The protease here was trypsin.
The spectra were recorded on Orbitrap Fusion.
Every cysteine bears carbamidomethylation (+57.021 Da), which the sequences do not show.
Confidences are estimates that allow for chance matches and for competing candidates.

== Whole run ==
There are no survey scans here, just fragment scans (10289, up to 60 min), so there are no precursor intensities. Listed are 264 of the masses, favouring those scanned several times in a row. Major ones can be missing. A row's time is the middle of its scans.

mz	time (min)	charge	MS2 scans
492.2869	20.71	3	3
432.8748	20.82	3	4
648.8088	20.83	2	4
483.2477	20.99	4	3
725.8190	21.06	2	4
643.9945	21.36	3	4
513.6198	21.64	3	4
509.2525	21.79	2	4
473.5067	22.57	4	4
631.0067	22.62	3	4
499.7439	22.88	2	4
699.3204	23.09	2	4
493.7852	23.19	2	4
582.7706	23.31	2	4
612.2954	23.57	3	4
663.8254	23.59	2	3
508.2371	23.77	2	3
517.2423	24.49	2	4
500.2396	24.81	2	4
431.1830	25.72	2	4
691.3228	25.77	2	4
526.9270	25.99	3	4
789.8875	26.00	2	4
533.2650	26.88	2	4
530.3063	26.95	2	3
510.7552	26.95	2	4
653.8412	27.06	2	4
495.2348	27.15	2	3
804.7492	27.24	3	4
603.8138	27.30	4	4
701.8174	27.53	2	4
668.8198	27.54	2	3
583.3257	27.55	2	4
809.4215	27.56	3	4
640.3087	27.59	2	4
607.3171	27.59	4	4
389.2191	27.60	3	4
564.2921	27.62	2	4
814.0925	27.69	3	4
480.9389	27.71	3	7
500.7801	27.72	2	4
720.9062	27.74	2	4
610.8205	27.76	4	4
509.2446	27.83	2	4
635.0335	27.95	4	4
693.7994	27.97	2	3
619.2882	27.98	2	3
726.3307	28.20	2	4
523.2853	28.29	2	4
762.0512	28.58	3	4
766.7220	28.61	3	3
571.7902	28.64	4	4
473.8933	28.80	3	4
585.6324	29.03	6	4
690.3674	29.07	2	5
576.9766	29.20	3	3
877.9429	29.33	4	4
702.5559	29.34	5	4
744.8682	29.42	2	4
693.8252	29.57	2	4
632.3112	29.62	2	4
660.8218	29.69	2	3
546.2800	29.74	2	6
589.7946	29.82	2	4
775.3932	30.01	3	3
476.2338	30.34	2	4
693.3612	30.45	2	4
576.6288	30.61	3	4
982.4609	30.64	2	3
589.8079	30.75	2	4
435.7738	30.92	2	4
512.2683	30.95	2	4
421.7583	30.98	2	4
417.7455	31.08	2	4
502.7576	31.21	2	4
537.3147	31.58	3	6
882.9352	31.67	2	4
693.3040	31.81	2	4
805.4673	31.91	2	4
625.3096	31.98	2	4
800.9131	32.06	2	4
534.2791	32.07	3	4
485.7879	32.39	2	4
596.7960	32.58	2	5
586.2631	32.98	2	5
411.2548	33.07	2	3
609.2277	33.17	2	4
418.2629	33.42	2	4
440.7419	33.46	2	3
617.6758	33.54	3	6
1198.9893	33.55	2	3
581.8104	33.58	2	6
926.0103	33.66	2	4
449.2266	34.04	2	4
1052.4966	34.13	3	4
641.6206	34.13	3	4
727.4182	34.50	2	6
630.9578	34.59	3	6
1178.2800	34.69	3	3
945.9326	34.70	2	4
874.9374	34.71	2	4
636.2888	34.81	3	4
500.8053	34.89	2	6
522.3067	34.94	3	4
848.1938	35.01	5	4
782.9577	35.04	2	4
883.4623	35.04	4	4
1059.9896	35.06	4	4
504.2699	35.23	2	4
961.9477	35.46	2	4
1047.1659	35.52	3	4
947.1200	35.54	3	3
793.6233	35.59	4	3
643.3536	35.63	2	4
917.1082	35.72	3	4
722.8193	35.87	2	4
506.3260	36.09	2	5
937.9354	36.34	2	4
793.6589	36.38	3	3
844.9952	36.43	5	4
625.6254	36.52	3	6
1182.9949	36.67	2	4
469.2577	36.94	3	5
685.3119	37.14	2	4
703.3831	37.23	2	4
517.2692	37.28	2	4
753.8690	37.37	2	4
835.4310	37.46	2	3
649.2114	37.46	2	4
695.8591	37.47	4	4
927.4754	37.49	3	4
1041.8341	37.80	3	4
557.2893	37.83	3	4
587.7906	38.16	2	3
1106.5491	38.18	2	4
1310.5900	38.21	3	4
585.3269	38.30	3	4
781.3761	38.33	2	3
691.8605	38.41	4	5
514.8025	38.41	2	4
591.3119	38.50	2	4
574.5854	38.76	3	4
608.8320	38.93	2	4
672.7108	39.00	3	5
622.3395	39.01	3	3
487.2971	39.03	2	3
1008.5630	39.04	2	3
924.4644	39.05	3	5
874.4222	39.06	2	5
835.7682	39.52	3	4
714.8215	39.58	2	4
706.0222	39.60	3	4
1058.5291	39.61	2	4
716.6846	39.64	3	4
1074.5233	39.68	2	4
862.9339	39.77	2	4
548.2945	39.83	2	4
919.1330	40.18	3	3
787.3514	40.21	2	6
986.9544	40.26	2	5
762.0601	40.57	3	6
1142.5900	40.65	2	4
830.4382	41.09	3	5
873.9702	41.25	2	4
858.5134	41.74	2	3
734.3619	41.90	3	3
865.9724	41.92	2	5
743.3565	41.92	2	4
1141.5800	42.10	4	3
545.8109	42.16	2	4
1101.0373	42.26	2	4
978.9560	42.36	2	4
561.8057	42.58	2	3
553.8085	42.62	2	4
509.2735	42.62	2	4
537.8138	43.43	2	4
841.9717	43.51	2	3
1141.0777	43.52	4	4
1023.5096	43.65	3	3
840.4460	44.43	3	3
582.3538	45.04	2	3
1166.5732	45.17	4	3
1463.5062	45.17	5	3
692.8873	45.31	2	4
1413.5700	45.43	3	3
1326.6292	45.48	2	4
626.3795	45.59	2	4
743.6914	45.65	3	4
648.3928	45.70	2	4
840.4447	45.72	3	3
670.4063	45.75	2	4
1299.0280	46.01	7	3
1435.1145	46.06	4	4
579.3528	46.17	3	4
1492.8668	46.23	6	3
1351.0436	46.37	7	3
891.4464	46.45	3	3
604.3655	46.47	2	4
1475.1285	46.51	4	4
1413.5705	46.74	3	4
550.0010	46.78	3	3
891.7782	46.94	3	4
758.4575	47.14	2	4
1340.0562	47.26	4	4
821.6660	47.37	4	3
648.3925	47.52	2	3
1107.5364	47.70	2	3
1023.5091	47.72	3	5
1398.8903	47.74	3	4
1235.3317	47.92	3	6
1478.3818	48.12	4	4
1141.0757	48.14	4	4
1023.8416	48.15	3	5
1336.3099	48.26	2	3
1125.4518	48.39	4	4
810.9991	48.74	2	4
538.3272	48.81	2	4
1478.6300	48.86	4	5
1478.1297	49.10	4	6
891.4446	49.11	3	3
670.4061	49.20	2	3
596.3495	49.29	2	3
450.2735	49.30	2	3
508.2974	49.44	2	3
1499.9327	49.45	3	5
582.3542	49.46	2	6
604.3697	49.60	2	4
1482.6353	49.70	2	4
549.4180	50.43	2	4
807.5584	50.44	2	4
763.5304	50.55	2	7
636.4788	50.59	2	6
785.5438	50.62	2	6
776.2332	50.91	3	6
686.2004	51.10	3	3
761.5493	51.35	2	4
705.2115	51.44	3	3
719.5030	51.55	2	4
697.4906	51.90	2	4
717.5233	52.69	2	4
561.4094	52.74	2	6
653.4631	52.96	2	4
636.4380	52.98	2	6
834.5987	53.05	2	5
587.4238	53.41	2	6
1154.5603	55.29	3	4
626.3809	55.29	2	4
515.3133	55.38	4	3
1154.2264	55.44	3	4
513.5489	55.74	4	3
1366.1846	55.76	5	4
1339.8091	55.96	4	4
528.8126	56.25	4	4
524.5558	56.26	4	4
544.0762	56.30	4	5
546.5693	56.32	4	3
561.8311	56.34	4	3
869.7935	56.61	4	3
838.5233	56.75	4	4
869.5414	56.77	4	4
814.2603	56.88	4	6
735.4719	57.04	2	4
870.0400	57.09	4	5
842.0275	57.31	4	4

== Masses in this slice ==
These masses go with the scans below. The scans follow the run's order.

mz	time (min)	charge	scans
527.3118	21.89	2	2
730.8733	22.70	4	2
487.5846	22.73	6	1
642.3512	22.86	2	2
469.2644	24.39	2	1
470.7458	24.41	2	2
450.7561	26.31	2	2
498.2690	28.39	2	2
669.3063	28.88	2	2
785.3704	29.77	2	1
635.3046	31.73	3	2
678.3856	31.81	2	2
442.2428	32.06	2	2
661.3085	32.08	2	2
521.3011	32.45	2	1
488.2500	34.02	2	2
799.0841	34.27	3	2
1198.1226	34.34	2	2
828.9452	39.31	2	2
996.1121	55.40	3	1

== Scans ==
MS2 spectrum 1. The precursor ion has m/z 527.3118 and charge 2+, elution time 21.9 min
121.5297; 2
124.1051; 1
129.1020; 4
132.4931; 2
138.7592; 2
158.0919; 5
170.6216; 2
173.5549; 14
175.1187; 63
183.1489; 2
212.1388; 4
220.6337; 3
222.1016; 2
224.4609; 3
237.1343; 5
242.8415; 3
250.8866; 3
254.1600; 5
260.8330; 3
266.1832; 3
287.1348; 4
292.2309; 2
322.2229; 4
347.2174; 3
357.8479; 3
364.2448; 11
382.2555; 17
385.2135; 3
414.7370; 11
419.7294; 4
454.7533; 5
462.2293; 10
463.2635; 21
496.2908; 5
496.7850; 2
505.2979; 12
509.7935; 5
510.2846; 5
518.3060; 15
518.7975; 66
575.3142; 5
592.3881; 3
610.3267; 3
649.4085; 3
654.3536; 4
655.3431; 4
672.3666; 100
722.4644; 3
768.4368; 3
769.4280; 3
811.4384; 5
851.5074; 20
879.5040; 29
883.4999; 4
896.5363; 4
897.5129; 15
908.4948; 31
Rank 1: KPRPIGTER (almost certain)
Peak labels: 158.0919 = y1-NH3, 175.1187 = y1, 254.1600 = int. PR, 287.1348 = y2-NH3, 364.2448 = b3-H2O, 382.2555 = b3, 414.7370 = y7++, 454.7533 = y8-NH3++, 462.2293 = y4, 463.2635 = y8++, 518.3060 = precursor-H2O++, 518.7975 = precursor-NH3++, 575.3142 = y5, 592.3881 = b5, 649.4085 = b6, 654.3536 = y6-H2O, 655.3431 = y6-NH3, 672.3666 = y6, 811.4384 = y7-NH3, 851.5074 = a8, 879.5040 = b8, 908.4948 = y8-NH3

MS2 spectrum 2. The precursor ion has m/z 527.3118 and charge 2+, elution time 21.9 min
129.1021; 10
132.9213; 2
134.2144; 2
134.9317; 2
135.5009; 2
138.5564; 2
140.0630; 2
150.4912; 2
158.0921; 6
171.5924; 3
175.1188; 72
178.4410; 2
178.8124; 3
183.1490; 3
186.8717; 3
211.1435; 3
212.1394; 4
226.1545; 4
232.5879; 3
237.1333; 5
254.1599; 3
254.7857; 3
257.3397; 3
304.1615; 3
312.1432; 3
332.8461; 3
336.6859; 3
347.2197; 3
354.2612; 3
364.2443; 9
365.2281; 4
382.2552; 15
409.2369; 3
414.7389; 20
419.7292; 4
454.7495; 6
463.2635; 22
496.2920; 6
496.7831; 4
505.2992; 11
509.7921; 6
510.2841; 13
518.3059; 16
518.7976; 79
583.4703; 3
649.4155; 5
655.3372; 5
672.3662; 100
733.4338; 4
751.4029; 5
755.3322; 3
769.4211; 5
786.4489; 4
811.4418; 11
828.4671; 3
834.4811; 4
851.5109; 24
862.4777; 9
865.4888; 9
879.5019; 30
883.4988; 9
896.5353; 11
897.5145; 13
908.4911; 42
Same precursor as scan 1 and at about the same time. The peaks in common include that scan's b3, b6, b8, y1, y6, y7++ and y8++.
Rank 1: KPRPIGTER (almost certain)
Peak labels: 158.0921 = y1-NH3, 175.1188 = y1, 183.1490 = int. PI-CO, 211.1435 = int. PI, 226.1545 = b2, 254.1599 = int. PR, 304.1615 = y2, 336.6859 = y6++, 354.2612 = a3, 364.2443 = b3-H2O, 365.2281 = b3-NH3, 382.2552 = b3, 414.7389 = y7++, 454.7495 = y8-NH3++, 463.2635 = y8++, 518.3059 = precursor-H2O++, 518.7976 = precursor-NH3++, 649.4155 = b6, 655.3372 = y6-NH3, 672.3662 = y6, 733.4338 = b7-NH3, 811.4418 = y7-NH3, 828.4671 = y7, 851.5109 = a8, 862.4777 = b8-NH3, 879.5019 = b8, 908.4911 = y8-NH3

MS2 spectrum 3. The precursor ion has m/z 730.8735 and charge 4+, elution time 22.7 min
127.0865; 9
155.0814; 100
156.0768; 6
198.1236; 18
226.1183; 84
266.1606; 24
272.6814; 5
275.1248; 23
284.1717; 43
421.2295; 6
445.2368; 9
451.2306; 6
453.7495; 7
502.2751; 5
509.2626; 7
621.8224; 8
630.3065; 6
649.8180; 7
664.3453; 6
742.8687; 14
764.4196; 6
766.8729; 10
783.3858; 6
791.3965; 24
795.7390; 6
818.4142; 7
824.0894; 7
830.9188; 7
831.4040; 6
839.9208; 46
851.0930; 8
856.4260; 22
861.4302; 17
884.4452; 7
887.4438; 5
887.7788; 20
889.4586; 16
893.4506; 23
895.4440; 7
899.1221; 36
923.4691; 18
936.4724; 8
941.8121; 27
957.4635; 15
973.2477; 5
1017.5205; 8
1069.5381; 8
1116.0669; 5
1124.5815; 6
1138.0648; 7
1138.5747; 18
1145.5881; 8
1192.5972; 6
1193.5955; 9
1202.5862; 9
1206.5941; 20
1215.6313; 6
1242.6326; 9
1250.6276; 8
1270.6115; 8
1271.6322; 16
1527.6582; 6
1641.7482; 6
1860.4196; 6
Rank 1: PGAPQPRPNAQQPPPHHRPSSQHHHK (highly likely)
Peak labels: 127.0865 = a2, 155.0814 = b2, 198.1236 = a3, 226.1183 = b3, 266.1606 = y2-H2O, 275.1248 = int. HH, 284.1717 = y2, 421.2295 = y3, 451.2306 = b5, 621.8224 = b12++, 742.8687 = y12++, 791.3965 = y13++, 824.0894 = y21+++, 830.9188 = y14-H2O++, 831.4040 = y14-NH3++, 839.9208 = y14++, 895.4440 = b17-H2O++, 899.1221 = y23+++, 941.8121 = y25+++, 957.4635 = y8, 1242.6326 = b12, 1250.6276 = y10

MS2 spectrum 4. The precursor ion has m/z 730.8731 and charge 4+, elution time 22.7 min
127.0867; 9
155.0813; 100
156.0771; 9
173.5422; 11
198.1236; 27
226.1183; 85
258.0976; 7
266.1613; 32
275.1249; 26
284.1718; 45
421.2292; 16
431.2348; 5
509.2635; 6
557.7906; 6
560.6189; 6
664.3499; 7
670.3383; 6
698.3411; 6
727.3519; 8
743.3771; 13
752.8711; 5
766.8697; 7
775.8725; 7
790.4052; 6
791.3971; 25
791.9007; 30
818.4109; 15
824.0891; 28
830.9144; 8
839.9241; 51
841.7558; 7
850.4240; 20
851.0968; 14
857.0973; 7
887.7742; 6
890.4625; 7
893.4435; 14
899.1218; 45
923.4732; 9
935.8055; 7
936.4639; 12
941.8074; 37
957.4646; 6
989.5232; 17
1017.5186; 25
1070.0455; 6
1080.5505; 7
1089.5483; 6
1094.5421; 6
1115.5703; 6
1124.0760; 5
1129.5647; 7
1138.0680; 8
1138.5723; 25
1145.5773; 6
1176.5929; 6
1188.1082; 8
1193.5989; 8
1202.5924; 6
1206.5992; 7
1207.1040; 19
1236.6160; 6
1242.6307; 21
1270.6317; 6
The same precursor as scan 3 and at about the same time. The peaks in common include that scan's y2, y3, y8, y13++, y14++, y21+++, y23+++ and y25+++.
Rank 1: PGAPQPRPNAQQPPPHHRPSSQHHHK (highly likely)
Peak labels: 127.0867 = a2, 155.0813 = b2, 198.1236 = a3, 226.1183 = b3, 266.1613 = y2-H2O, 275.1249 = int. HH, 284.1718 = y2, 421.2292 = y3, 557.7906 = b11++, 664.3499 = int. PRPNAQ, 791.3971 = y13++, 791.9007 = y13++ isotope, 824.0891 = y21+++, 830.9144 = y14-H2O++, 839.9241 = y14++, 899.1218 = y23+++, 941.8074 = y25+++, 957.4646 = y8, 1242.6307 = b12

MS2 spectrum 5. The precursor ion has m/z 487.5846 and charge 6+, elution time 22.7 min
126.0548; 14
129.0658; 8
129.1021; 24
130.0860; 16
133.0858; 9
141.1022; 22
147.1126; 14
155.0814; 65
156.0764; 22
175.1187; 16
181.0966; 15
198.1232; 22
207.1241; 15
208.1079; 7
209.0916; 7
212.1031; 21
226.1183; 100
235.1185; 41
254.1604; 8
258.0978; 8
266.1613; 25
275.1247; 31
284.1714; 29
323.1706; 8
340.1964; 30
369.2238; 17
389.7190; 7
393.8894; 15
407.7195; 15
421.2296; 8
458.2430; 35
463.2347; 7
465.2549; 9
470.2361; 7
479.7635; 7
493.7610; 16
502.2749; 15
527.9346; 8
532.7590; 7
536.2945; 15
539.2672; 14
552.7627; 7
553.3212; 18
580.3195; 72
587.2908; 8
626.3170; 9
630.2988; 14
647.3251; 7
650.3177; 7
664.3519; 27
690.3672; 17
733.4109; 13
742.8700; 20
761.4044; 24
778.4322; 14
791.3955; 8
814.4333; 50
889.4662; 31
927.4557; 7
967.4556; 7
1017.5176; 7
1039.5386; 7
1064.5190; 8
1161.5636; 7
The same neutral mass as scan 4, in a different charge state and at about the same time. Recurring here: scan 4's b2, b3, y2, y3 and y13++.
Rank 1: PGAPQPRPNAQQPPPHHRPSSQHHHK (highly likely)
Peak labels: 129.1021 = y1-H2O, 130.0860 = y1-NH3, 147.1126 = y1, 155.0814 = b2, 198.1232 = a3, 208.1079 = b3-H2O, 226.1183 = b3, 266.1613 = y2-H2O, 284.1714 = y2, 323.1706 = b4, 421.2296 = y3, 458.2430 = b9++, 463.2347 = y11+++, 465.2549 = int. PRPN, 493.7610 = b10++, 527.9346 = y13+++, 536.2945 = int. PRPNA, 664.3519 = int. PRPNAQ, 690.3672 = int. PQPRPN, 742.8700 = y12++, 791.3955 = y13++

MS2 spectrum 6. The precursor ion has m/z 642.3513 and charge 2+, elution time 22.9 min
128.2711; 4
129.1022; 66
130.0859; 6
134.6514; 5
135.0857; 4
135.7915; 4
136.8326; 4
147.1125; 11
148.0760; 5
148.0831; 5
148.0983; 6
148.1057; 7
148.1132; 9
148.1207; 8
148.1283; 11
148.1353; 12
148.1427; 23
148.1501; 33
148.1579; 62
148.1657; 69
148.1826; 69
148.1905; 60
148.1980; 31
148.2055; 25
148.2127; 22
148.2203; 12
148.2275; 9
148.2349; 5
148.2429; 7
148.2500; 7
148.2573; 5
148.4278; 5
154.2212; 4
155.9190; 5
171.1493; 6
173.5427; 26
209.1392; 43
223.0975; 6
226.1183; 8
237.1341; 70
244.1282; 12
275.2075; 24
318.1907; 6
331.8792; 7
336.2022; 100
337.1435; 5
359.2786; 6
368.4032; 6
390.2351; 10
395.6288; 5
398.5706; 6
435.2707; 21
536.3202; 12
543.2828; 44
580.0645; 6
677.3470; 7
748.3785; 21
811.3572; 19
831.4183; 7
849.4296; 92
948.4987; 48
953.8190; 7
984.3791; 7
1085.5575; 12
Rank 1: VVHVTAATDDKK (almost certain)
Peak labels: 129.1022 = y1-H2O, 130.0859 = y1-NH3, 147.1125 = y1, 171.1493 = a2, 226.1183 = int. TAA-H2O, 244.1282 = int. TAA, 275.2075 = y2, 318.1907 = b3-H2O, 336.2022 = b3, 390.2351 = y3, 435.2707 = b4, 536.3202 = b5, 543.2828 = y10++, 677.3470 = y6, 748.3785 = y7, 831.4183 = y8-H2O, 849.4296 = y8, 948.4987 = y9, 1085.5575 = y10

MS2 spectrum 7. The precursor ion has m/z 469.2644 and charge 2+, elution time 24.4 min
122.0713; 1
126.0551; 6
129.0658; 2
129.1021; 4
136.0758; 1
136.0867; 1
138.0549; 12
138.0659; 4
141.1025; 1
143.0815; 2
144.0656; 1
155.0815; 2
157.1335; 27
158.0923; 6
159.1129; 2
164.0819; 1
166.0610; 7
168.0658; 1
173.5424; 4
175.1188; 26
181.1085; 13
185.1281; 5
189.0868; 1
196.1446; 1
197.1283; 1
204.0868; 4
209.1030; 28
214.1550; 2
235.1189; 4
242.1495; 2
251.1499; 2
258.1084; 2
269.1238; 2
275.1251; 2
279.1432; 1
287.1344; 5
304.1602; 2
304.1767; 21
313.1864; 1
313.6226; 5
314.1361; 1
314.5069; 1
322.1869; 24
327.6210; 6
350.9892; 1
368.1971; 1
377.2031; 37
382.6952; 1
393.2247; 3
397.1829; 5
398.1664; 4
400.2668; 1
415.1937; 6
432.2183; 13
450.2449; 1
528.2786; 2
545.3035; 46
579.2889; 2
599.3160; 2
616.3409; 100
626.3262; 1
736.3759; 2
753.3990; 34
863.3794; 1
Rank 1: AIHAIQER (almost certain)
Peak labels: 157.1335 = a2, 158.0923 = y1-NH3, 175.1188 = y1, 181.1085 = int. HA-CO, 185.1281 = b2, 209.1030 = int. HA, 214.1550 = int. IQ-CO, 242.1495 = int. IQ, 251.1499 = int. IH, 258.1084 = int. QE, 287.1344 = y2-NH3, 304.1602 = y2, 304.1767 = b3-H2O, 313.1864 = int. AIQ, 322.1869 = b3, 368.1971 = y6-H2O++, 377.2031 = y6++, 393.2247 = b4, 415.1937 = y3-NH3, 432.2183 = y3, 450.2449 = int. HAIQ, 528.2786 = y4-NH3, 545.3035 = y4, 599.3160 = y5-NH3, 616.3409 = y5, 736.3759 = y6-NH3, 753.3990 = y6

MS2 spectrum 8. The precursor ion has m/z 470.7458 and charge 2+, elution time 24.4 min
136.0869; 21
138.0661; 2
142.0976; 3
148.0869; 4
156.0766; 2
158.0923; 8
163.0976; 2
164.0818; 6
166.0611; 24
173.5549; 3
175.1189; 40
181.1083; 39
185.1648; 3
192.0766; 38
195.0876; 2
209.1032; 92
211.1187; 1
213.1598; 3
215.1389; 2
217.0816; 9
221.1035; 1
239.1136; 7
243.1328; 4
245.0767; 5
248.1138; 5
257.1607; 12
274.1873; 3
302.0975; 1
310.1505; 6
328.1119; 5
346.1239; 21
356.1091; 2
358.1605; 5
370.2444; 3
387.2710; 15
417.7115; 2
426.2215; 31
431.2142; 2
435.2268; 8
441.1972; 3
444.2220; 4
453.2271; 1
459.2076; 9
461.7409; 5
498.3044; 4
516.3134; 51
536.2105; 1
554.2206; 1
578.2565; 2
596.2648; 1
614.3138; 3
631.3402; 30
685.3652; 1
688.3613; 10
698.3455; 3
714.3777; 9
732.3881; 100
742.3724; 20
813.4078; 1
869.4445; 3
Rank 1: AHTDELVR (almost certain)
Peak labels: 158.0923 = y1-NH3, 175.1189 = y1, 181.1083 = a2, 185.1648 = int. LV-CO, 209.1032 = b2, 211.1187 = int. HT-CO, 213.1598 = int. LV, 215.1389 = int. EL-CO, 217.0816 = int. TD, 221.1035 = int. HT-H2O, 239.1136 = int. HT, 243.1328 = int. EL, 245.0767 = int. DE, 257.1607 = y2-NH3, 274.1873 = y2, 310.1505 = b3, 328.1119 = int. TDE-H2O, 346.1239 = int. TDE, 358.1605 = int. DEL, 370.2444 = y3-NH3, 387.2710 = y3, 426.2215 = y7-H2O++, 435.2268 = y7++, 459.2076 = int. TDEL, 461.7409 = precursor-H2O++, 498.3044 = y4-H2O, 516.3134 = y4, 536.2105 = b5-H2O, 554.2206 = b5, 614.3138 = y5-NH3, 631.3402 = y5, 714.3777 = y6-H2O, 732.3881 = y6, 869.4445 = y7

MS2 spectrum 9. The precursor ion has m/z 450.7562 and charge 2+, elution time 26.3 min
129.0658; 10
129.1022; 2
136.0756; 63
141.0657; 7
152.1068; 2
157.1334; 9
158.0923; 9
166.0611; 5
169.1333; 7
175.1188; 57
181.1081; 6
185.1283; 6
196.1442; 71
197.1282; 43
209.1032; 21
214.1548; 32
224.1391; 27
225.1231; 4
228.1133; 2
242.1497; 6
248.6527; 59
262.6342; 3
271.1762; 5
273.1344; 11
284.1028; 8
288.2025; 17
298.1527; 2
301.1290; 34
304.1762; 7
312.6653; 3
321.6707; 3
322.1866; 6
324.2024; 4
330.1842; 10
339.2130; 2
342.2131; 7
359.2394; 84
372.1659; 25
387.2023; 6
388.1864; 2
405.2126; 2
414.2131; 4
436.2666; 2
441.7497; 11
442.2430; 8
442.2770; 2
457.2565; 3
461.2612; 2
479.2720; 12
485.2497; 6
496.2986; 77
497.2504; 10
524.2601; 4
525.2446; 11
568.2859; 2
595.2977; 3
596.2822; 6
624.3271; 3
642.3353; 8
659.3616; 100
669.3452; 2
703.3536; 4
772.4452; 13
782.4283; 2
Rank 1: QLYHAIR (almost certain)
Peak labels: 136.0756 = immonium Y, 157.1334 = int. AI-CO, 158.0923 = y1-NH3, 175.1188 = y1, 181.1081 = int. HA-CO, 185.1283 = int. AI, 209.1032 = int. HA, 214.1548 = a2, 224.1391 = b2-H2O, 225.1231 = b2-NH3, 242.1497 = b2, 248.6527 = y4++, 262.6342 = b4-H2O++, 271.1762 = y2-NH3, 273.1344 = int. YH-CO, 288.2025 = y2, 298.1527 = b5-H2O++, 301.1290 = int. YH, 321.6707 = y5-NH3++, 322.1866 = int. HAI, 330.1842 = y5++, 342.2131 = y3-NH3, 359.2394 = y3, 372.1659 = int. YHA, 387.2023 = b3-H2O, 388.1864 = b3-NH3, 405.2126 = b3, 414.2131 = int. LYH, 441.7497 = precursor-H2O++, 442.2430 = precursor-NH3++, 479.2720 = y4-NH3, 485.2497 = int. LYHA, 496.2986 = y4, 524.2601 = b4-H2O, 525.2446 = b4-NH3, 595.2977 = b5-H2O, 596.2822 = b5-NH3, 642.3353 = y5-NH3, 659.3616 = y5, 772.4452 = y6

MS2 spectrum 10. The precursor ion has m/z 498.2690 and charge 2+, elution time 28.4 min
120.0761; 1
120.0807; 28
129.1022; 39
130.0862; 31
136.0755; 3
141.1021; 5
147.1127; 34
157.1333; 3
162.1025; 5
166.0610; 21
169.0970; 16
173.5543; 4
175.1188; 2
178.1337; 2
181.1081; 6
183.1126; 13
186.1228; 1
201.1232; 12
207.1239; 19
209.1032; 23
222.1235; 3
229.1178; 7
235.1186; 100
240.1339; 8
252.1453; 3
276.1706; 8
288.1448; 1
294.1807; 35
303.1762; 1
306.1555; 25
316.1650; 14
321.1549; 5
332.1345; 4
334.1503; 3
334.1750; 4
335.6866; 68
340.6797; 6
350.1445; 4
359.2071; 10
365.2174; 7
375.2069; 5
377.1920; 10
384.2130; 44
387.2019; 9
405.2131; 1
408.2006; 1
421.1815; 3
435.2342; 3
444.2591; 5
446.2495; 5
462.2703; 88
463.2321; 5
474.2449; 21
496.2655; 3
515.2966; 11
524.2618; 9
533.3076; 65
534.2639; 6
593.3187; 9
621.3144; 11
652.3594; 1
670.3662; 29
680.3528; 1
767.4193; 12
Rank 1: LDPHAPAFK (almost certain)
Peak labels: 120.0807 = immonium F, 129.1022 = y1-H2O, 130.0862 = y1-NH3, 141.1021 = int. AP-CO, 147.1127 = y1, 169.0970 = int. AP, 181.1081 = int. HA-CO, 201.1232 = a2, 207.1239 = int. PH-CO, 209.1032 = int. HA, 229.1178 = b2, 235.1186 = int. PH, 240.1339 = int. APA, 276.1706 = y2-H2O, 294.1807 = y2, 306.1555 = int. PHA, 316.1650 = b6++, 335.6866 = y6++, 350.1445 = int. DPH, 365.2174 = y3, 377.1920 = int. HAPA, 384.2130 = y7++, 387.2019 = int. APAF, 421.1815 = int. DPHA, 435.2342 = a4, 444.2591 = y4-H2O, 462.2703 = y4, 463.2321 = b4, 474.2449 = int. PHAPA, 533.3076 = y5, 534.2639 = b5, 621.3144 = int. PHAPAF, 670.3662 = y6, 767.4193 = y7

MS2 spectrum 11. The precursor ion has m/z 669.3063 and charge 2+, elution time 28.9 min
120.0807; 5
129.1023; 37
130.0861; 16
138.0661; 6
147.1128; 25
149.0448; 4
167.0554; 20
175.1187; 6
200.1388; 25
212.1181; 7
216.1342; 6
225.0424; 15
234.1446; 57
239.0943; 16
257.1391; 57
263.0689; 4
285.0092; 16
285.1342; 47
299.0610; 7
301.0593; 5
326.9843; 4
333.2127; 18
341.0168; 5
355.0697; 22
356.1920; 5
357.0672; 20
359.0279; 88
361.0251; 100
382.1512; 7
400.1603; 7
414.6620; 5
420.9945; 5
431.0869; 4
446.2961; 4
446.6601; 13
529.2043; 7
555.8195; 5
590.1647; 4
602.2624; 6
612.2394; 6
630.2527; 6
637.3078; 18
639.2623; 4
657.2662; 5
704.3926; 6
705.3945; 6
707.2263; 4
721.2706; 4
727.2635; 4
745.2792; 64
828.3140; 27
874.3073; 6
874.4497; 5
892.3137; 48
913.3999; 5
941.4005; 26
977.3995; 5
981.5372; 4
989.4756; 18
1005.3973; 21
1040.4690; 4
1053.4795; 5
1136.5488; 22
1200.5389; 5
Rank 1: HFDETDM[+15.9949]LVSK (almost certain)
Peak labels: 120.0807 = immonium F, 129.1023 = y1-H2O, 130.0861 = y1-NH3, 147.1128 = y1, 216.1342 = y2-H2O, 234.1446 = y2, 257.1391 = a2, 263.0689 = int. DM[+15.9949], 285.1342 = b2, 333.2127 = y3, 382.1512 = b3-H2O, 400.1603 = b3, 446.2961 = y4, 446.6601 = b7++, 529.2043 = b4, 612.2394 = b5-H2O, 630.2527 = b5, 637.3078 = precursor-CH4SO++, 727.2635 = b6-H2O, 745.2792 = b6, 828.3140 = b7-CH4SO, 874.3073 = b7-H2O, 874.4497 = y8-CH4SO, 892.3137 = b7, 941.4005 = b8-CH4SO, 977.3995 = a8, 989.4756 = y9-CH4SO, 1005.3973 = b8, 1040.4690 = b9-CH4SO, 1053.4795 = y9, 1136.5488 = y10-CH4SO, 1200.5389 = y10

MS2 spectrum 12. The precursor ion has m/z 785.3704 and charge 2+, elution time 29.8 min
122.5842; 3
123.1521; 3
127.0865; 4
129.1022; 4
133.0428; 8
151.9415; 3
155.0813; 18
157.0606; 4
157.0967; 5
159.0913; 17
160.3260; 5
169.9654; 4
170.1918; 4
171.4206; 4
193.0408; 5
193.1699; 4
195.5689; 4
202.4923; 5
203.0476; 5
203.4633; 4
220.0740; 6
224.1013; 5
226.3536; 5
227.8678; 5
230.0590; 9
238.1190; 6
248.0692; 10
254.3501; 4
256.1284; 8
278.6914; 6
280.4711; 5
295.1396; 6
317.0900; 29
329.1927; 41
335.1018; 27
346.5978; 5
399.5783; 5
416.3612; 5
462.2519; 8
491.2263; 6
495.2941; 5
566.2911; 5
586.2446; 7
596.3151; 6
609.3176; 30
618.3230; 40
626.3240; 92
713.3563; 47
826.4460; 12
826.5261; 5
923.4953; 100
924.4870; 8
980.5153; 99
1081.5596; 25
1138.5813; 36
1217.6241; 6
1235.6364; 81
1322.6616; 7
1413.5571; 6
Rank 1: CSSPGTGPLSPAEGPR (almost certain)
Peak labels: 127.0865 = int. PG-CO, 133.0428 = a1, 155.0813 = int. PG, 220.0740 = a2, 230.0590 = b2-H2O, 238.1190 = int. PGT-H2O, 248.0692 = b2, 256.1284 = int. PGT, 317.0900 = b3-H2O, 329.1927 = y3, 335.1018 = b3, 462.2519 = y9++, 609.3176 = y13-H2O++, 618.3230 = y13++, 626.3240 = y6, 713.3563 = y7, 826.4460 = y8, 923.4953 = y9, 980.5153 = y10, 1081.5596 = y11, 1138.5813 = y12, 1217.6241 = y13-H2O, 1235.6364 = y13, 1322.6616 = y14

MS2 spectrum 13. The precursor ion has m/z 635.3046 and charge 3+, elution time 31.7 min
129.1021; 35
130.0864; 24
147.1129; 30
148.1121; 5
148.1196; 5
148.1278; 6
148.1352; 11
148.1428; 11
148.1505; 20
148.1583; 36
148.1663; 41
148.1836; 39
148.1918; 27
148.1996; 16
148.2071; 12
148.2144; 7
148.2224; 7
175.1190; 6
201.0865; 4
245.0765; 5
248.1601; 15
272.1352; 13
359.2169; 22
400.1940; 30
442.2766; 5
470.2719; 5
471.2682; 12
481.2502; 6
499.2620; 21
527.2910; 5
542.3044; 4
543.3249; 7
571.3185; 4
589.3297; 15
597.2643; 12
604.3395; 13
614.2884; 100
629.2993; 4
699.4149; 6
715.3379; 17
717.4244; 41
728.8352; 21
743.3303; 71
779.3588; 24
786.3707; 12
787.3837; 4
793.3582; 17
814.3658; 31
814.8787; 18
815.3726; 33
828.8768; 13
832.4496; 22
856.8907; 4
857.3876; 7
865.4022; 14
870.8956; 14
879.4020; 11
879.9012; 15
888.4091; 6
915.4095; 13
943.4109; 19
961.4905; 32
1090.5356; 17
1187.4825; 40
Rank 1: no peptide assigned

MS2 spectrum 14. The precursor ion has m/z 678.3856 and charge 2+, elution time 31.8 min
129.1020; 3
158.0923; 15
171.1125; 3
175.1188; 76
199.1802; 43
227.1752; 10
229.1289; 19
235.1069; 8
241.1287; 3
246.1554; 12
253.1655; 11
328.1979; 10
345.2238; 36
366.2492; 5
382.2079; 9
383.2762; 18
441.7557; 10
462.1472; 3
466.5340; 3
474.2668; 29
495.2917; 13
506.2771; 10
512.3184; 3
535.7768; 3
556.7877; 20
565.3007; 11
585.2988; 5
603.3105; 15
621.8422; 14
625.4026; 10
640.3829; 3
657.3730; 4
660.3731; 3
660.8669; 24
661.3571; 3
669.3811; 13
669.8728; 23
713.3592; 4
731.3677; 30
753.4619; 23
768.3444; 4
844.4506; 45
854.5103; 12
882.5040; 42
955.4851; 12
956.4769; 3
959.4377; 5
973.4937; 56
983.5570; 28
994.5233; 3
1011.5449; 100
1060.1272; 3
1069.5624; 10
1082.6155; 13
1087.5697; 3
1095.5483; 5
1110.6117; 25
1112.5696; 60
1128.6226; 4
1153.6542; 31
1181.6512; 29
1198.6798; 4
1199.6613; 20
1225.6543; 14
Rank 1: LIRELQEEVAR (almost certain)
Peak labels: 158.0923 = y1-NH3, 171.1125 = int. VA, 175.1188 = y1, 199.1802 = a2, 227.1752 = b2, 229.1289 = y2-NH3, 246.1554 = y2, 328.1979 = y3-NH3, 345.2238 = y3, 366.2492 = b3-NH3, 383.2762 = b3, 441.7557 = b7++, 474.2668 = y4, 495.2917 = b4-NH3, 506.2771 = b8++, 512.3184 = b4, 556.7877 = y9-NH3++, 565.3007 = y9++, 585.2988 = y5-H2O, 603.3105 = y5, 621.8422 = y10++, 625.4026 = b5, 669.3811 = precursor-H2O++, 669.8728 = precursor-NH3++, 713.3592 = y6-H2O, 731.3677 = y6, 753.4619 = b6, 844.4506 = y7, 854.5103 = a7, 882.5040 = b7, 955.4851 = y8-H2O, 973.4937 = y8, 983.5570 = a8, 994.5233 = b8-NH3, 1011.5449 = b8, 1082.6155 = a9, 1110.6117 = b9, 1112.5696 = y9-NH3, 1153.6542 = a10, 1181.6512 = b10, 1225.6543 = y10-NH3

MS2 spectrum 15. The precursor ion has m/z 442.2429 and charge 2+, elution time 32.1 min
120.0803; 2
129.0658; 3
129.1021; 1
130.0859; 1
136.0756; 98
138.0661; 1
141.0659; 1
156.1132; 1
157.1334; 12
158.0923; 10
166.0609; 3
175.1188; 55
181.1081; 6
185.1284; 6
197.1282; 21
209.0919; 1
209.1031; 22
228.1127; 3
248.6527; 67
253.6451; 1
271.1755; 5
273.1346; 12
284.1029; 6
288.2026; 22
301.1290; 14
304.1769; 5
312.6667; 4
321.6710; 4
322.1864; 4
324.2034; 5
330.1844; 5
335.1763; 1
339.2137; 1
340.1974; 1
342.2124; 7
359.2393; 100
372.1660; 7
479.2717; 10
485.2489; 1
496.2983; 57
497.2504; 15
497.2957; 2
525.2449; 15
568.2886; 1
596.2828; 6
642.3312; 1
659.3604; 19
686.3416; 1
Against scan 9, this peptide measures about 17.03 Da lighter. Shared peaks include scan 9's y1, y2, y3, y4, y4++, y5 and y5++.
Rank 1: [-17.0265]-QLYHAIR (almost certain)
Peak labels: 136.0756 = immonium Y, 157.1334 = int. AI-CO, 158.0923 = y1-NH3, 175.1188 = y1, 181.1081 = int. HA-CO, 185.1284 = int. AI, 197.1282 = a2, 209.1031 = int. HA, 248.6527 = y4++, 271.1755 = y2-NH3, 273.1346 = int. YH-CO, 288.2026 = y2, 301.1290 = int. YH, 321.6710 = y5-NH3++, 322.1864 = int. HAI, 330.1844 = y5++, 342.2124 = y3-NH3, 359.2393 = y3, 372.1660 = int. YHA, 479.2717 = y4-NH3, 485.2489 = int. LYHA, 496.2983 = y4, 497.2504 = a4, 525.2449 = b4, 568.2886 = a5, 596.2828 = b5, 642.3312 = y5-NH3, 659.3604 = y5

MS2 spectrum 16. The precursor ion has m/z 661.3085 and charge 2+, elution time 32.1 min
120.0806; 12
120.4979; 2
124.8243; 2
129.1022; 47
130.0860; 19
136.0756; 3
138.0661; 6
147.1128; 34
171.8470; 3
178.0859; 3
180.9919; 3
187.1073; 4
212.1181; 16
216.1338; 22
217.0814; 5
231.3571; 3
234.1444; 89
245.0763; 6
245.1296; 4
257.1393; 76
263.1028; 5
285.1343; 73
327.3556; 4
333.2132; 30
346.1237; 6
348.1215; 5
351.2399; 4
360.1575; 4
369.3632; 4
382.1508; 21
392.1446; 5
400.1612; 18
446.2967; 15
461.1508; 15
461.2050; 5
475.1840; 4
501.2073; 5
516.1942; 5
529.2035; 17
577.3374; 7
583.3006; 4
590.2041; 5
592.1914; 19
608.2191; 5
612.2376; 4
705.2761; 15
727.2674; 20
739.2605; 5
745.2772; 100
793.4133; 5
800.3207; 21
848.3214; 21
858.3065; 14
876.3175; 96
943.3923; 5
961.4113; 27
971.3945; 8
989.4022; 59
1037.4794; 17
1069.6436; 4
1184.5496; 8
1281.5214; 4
Against scan 11, the neutral mass is about 16.00 Da lighter. Shared peaks include that scan's b2, b3, b4, b6, y1, y2, y3 and y4. Moved by the same mass: that scan's b7 to 876.3175, b8 to 989.4022, y9 to 1037.4794, y10 to 1184.5496.
Rank 1: HFDETDMLVSK (almost certain)
Peak labels: 120.0806 = immonium F, 129.1022 = y1-H2O, 130.0860 = y1-NH3, 147.1128 = y1, 187.1073 = int. VS, 216.1338 = y2-H2O, 217.0814 = int. TD, 234.1444 = y2, 245.0763 = int. DE, 245.1296 = int. ML, 257.1393 = a2, 263.1028 = int. FD, 285.1343 = b2, 333.2132 = y3, 346.1237 = int. DET, 348.1215 = int. TDM, 360.1575 = int. DML, 382.1508 = b3-H2O, 392.1446 = int. FDE, 400.1612 = b3, 446.2967 = y4, 461.1508 = int. DETD, 461.2050 = int. TDML, 501.2073 = a4, 529.2035 = b4, 577.3374 = y5, 612.2376 = b5-H2O, 727.2674 = b6-H2O, 745.2772 = b6, 793.4133 = y7, 848.3214 = a7, 858.3065 = b7-H2O, 876.3175 = b7, 961.4113 = a8, 971.3945 = b8-H2O, 989.4022 = b8, 1037.4794 = y9, 1184.5496 = y10

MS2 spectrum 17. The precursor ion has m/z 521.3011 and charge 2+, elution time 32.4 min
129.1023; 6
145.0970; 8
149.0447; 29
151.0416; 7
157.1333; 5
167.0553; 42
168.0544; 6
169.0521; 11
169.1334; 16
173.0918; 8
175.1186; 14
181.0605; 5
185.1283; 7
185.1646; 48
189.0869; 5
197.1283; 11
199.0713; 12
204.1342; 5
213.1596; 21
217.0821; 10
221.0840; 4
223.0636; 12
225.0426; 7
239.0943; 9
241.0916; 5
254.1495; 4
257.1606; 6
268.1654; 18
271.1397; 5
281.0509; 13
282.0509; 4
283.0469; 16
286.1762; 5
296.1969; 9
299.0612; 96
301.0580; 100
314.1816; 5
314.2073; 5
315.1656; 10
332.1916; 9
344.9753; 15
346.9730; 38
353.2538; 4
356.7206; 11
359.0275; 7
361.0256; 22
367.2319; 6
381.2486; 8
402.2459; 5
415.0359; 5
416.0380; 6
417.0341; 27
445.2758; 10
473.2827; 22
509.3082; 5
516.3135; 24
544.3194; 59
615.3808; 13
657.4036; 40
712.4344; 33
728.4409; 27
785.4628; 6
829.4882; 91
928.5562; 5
Rank 1: ESIPVALQGK (highly likely)
Peak labels: 129.1023 = y1-H2O, 189.0869 = a2, 199.0713 = b2-H2O, 204.1342 = y2, 217.0821 = b2, 314.1816 = y3-H2O, 315.1656 = y3-NH3, 332.1916 = y3, 356.7206 = y7++, 445.2758 = y4, 516.3135 = y5, 615.3808 = y6, 712.4344 = y7
Another precursor seems to contribute: LVTAIAAQVR/2 at m/z 521.32, with 175.1186 = y1, 213.1596 = b2, 314.2073 = b3, 402.2459 = y3, 473.2827 = y4, 544.3194 = y5, 657.4036 = y6, 728.4409 = y7, 829.4882 = y8, 928.5562 = y9

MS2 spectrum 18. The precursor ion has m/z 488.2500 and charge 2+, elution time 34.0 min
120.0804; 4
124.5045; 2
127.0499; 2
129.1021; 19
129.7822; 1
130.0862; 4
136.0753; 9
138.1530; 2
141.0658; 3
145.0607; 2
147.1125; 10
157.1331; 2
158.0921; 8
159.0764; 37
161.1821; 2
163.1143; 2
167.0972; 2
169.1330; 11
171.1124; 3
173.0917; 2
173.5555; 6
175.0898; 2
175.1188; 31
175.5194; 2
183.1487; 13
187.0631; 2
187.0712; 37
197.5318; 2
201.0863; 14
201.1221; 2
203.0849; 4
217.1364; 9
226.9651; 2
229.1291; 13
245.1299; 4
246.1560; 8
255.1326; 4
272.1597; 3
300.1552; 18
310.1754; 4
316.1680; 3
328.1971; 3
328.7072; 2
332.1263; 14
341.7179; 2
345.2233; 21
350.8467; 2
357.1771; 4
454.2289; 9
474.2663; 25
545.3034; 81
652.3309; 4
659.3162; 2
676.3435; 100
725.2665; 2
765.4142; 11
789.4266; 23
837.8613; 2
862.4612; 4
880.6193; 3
Rank 1: DALMAEVAR (almost certain)
Peak labels: 158.0921 = y1-NH3, 159.0764 = a2, 171.1124 = int. VA, 173.0917 = int. AE-CO, 175.0898 = int. MA-CO, 175.1188 = y1, 187.0712 = b2, 201.0863 = int. AE, 203.0849 = int. MA, 217.1364 = int. LM-CO, 229.1291 = y2-NH3, 245.1299 = int. LM, 246.1560 = y2, 272.1597 = a3, 300.1552 = b3, 316.1680 = int. ALM, 328.1971 = y3-NH3, 332.1263 = int. MAE, 345.2233 = y3, 474.2663 = y4, 545.3034 = y5, 659.3162 = y6-NH3, 676.3435 = y6, 789.4266 = y7

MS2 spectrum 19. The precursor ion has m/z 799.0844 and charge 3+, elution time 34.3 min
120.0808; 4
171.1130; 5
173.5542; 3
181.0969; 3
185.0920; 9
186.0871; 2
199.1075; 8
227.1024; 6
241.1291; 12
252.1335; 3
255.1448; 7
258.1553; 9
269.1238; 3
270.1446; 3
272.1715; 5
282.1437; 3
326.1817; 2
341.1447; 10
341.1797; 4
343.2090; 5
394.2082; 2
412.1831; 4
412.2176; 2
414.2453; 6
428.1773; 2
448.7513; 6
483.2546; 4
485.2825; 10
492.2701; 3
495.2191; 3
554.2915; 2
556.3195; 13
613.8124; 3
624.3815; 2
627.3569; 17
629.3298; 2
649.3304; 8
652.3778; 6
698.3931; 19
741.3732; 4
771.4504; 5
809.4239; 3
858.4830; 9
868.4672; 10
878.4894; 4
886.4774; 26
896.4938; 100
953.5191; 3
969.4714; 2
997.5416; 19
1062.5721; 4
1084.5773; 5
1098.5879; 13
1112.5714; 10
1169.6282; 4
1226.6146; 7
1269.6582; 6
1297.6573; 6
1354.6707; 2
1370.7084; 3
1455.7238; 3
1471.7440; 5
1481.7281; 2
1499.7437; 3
Rank 1: TRPPSLFSPENATTPTAAAAAAPR (almost certain)
Peak labels: 120.0808 = immonium F, 171.1130 = int. TP-CO, 181.0969 = int. TP-H2O, 185.0920 = int. PS, 186.0871 = int. NA, 199.1075 = int. TP, 227.1024 = int. PE, 241.1291 = b2-NH3, 252.1335 = int. PTA-H2O, 255.1448 = y2-NH3, 258.1553 = b2, 270.1446 = int. PTA, 272.1715 = y2, 282.1437 = int. PPS, 326.1817 = y3-NH3, 341.1447 = int. PEN, 341.1797 = int. PTAA, 343.2090 = y3, 412.1831 = int. PENA, 412.2176 = int. PTAAA, 414.2453 = y4, 428.1773 = int. SPEN, 448.7513 = y10++, 483.2546 = int. PTAAAA, 485.2825 = y5, 492.2701 = b9++, 556.3195 = y6, 613.8124 = b11++, 624.3815 = a6, 627.3569 = y7, 629.3298 = int. PPSLFS, 649.3304 = b12++, 652.3778 = b6, 698.3931 = y8, 741.3732 = b14-H2O++, 858.4830 = a8, 868.4672 = b8-H2O, 878.4894 = y10-H2O, 886.4774 = b8, 896.4938 = y10, 997.5416 = y11, 1084.5773 = a10, 1098.5879 = y12, 1112.5714 = b10, 1169.6282 = y13, 1226.6146 = b11, 1269.6582 = a12, 1297.6573 = b12, 1471.7440 = a14, 1481.7281 = b14-H2O, 1499.7437 = b14

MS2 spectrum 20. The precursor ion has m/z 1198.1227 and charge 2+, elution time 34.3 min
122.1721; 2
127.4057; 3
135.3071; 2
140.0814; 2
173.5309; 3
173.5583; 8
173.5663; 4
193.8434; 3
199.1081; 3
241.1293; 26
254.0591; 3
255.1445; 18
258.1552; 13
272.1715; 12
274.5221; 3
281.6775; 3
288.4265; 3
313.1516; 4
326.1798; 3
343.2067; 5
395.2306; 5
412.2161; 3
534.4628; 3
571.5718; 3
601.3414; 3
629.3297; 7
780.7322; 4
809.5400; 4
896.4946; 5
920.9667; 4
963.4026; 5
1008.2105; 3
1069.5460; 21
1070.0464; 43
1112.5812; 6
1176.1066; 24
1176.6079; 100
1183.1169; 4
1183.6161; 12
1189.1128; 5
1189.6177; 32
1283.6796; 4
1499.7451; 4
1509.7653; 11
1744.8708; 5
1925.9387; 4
Same neutral mass as scan 19, at another charge and at about the same time. Shared peaks include scan 19's b2, b10, b14, y2, y3 and y10.
Rank 1: TRPPSLFSPENATTPTAAAAAAPR (highly likely)
Peak labels: 241.1293 = b2-NH3, 255.1445 = y2-NH3, 258.1552 = b2, 272.1715 = y2, 326.1798 = y3-NH3, 343.2067 = y3, 395.2306 = int. PPSL, 412.2161 = int. PTAAA, 629.3297 = int. PPSLFS, 896.4946 = y10, 1069.5460 = y22++, 1070.0464 = y22++ isotope, 1112.5812 = b10, 1189.1128 = precursor-H2O++, 1189.6177 = precursor-NH3++, 1283.6796 = y14, 1499.7451 = b14, 1509.7653 = y16

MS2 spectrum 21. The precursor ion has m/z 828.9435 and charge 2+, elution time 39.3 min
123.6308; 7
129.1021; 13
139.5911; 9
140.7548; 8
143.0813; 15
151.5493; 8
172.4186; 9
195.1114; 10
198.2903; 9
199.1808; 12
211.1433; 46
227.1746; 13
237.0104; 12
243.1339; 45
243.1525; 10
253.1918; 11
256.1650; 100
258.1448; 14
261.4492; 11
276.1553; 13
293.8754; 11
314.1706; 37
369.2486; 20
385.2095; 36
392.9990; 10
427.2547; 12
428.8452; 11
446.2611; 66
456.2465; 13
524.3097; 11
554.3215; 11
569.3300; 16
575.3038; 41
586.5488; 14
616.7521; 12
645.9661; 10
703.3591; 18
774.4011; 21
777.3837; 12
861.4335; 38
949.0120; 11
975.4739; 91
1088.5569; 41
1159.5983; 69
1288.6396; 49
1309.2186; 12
Rank 1: AALLEAINSAQEGIEK (almost certain)
Peak labels: 129.1021 = y1-H2O, 143.0813 = b2, 199.1808 = int. LL-CO, 227.1746 = int. LL, 243.1339 = int. LE, 256.1650 = b3, 258.1448 = y2-H2O, 276.1553 = y2, 314.1706 = int. LEA, 369.2486 = b4, 427.2547 = int. ALLE, 446.2611 = y4, 569.3300 = b6, 575.3038 = y5, 703.3591 = y6, 774.4011 = y7, 861.4335 = y8, 975.4739 = y9, 1088.5569 = y10, 1159.5983 = y11, 1288.6396 = y12

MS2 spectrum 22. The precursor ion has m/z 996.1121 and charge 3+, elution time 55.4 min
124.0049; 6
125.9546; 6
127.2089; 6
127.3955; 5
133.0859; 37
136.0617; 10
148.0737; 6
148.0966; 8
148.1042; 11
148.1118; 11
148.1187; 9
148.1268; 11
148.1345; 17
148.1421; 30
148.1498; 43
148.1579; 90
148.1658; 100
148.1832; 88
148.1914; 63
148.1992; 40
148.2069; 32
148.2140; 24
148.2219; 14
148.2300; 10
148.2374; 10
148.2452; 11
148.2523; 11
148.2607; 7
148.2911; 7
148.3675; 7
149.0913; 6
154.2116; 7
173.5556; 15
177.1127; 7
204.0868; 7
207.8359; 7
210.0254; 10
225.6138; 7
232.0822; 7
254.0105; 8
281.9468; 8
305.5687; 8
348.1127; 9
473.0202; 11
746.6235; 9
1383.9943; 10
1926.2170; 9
Rank 1: no peptide assigned

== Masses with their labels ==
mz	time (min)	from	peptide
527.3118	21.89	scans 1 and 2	KPRPIGTER
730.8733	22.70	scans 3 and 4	PGAPQPRPNAQQPPPHHRPSSQHHHK
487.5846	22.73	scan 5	PGAPQPRPNAQQPPPHHRPSSQHHHK
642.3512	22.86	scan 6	VVHVTAATDDKK
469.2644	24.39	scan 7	AIHAIQER
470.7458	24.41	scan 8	AHTDELVR
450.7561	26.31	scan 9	QLYHAIR
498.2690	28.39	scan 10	LDPHAPAFK
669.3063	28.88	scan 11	HFDETDM[+15.9949]LVSK
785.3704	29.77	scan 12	CSSPGTGPLSPAEGPR
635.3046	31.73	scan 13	unassigned
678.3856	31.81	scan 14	LIRELQEEVAR
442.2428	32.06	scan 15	[-17.0265]-QLYHAIR
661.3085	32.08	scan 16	HFDETDMLVSK
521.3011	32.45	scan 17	ESIPVALQGK
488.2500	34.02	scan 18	DALMAEVAR
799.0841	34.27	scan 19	TRPPSLFSPENATTPTAAAAAAPR
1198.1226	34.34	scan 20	TRPPSLFSPENATTPTAAAAAAPR
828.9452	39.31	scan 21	AALLEAINSAQEGIEK
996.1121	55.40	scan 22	unassigned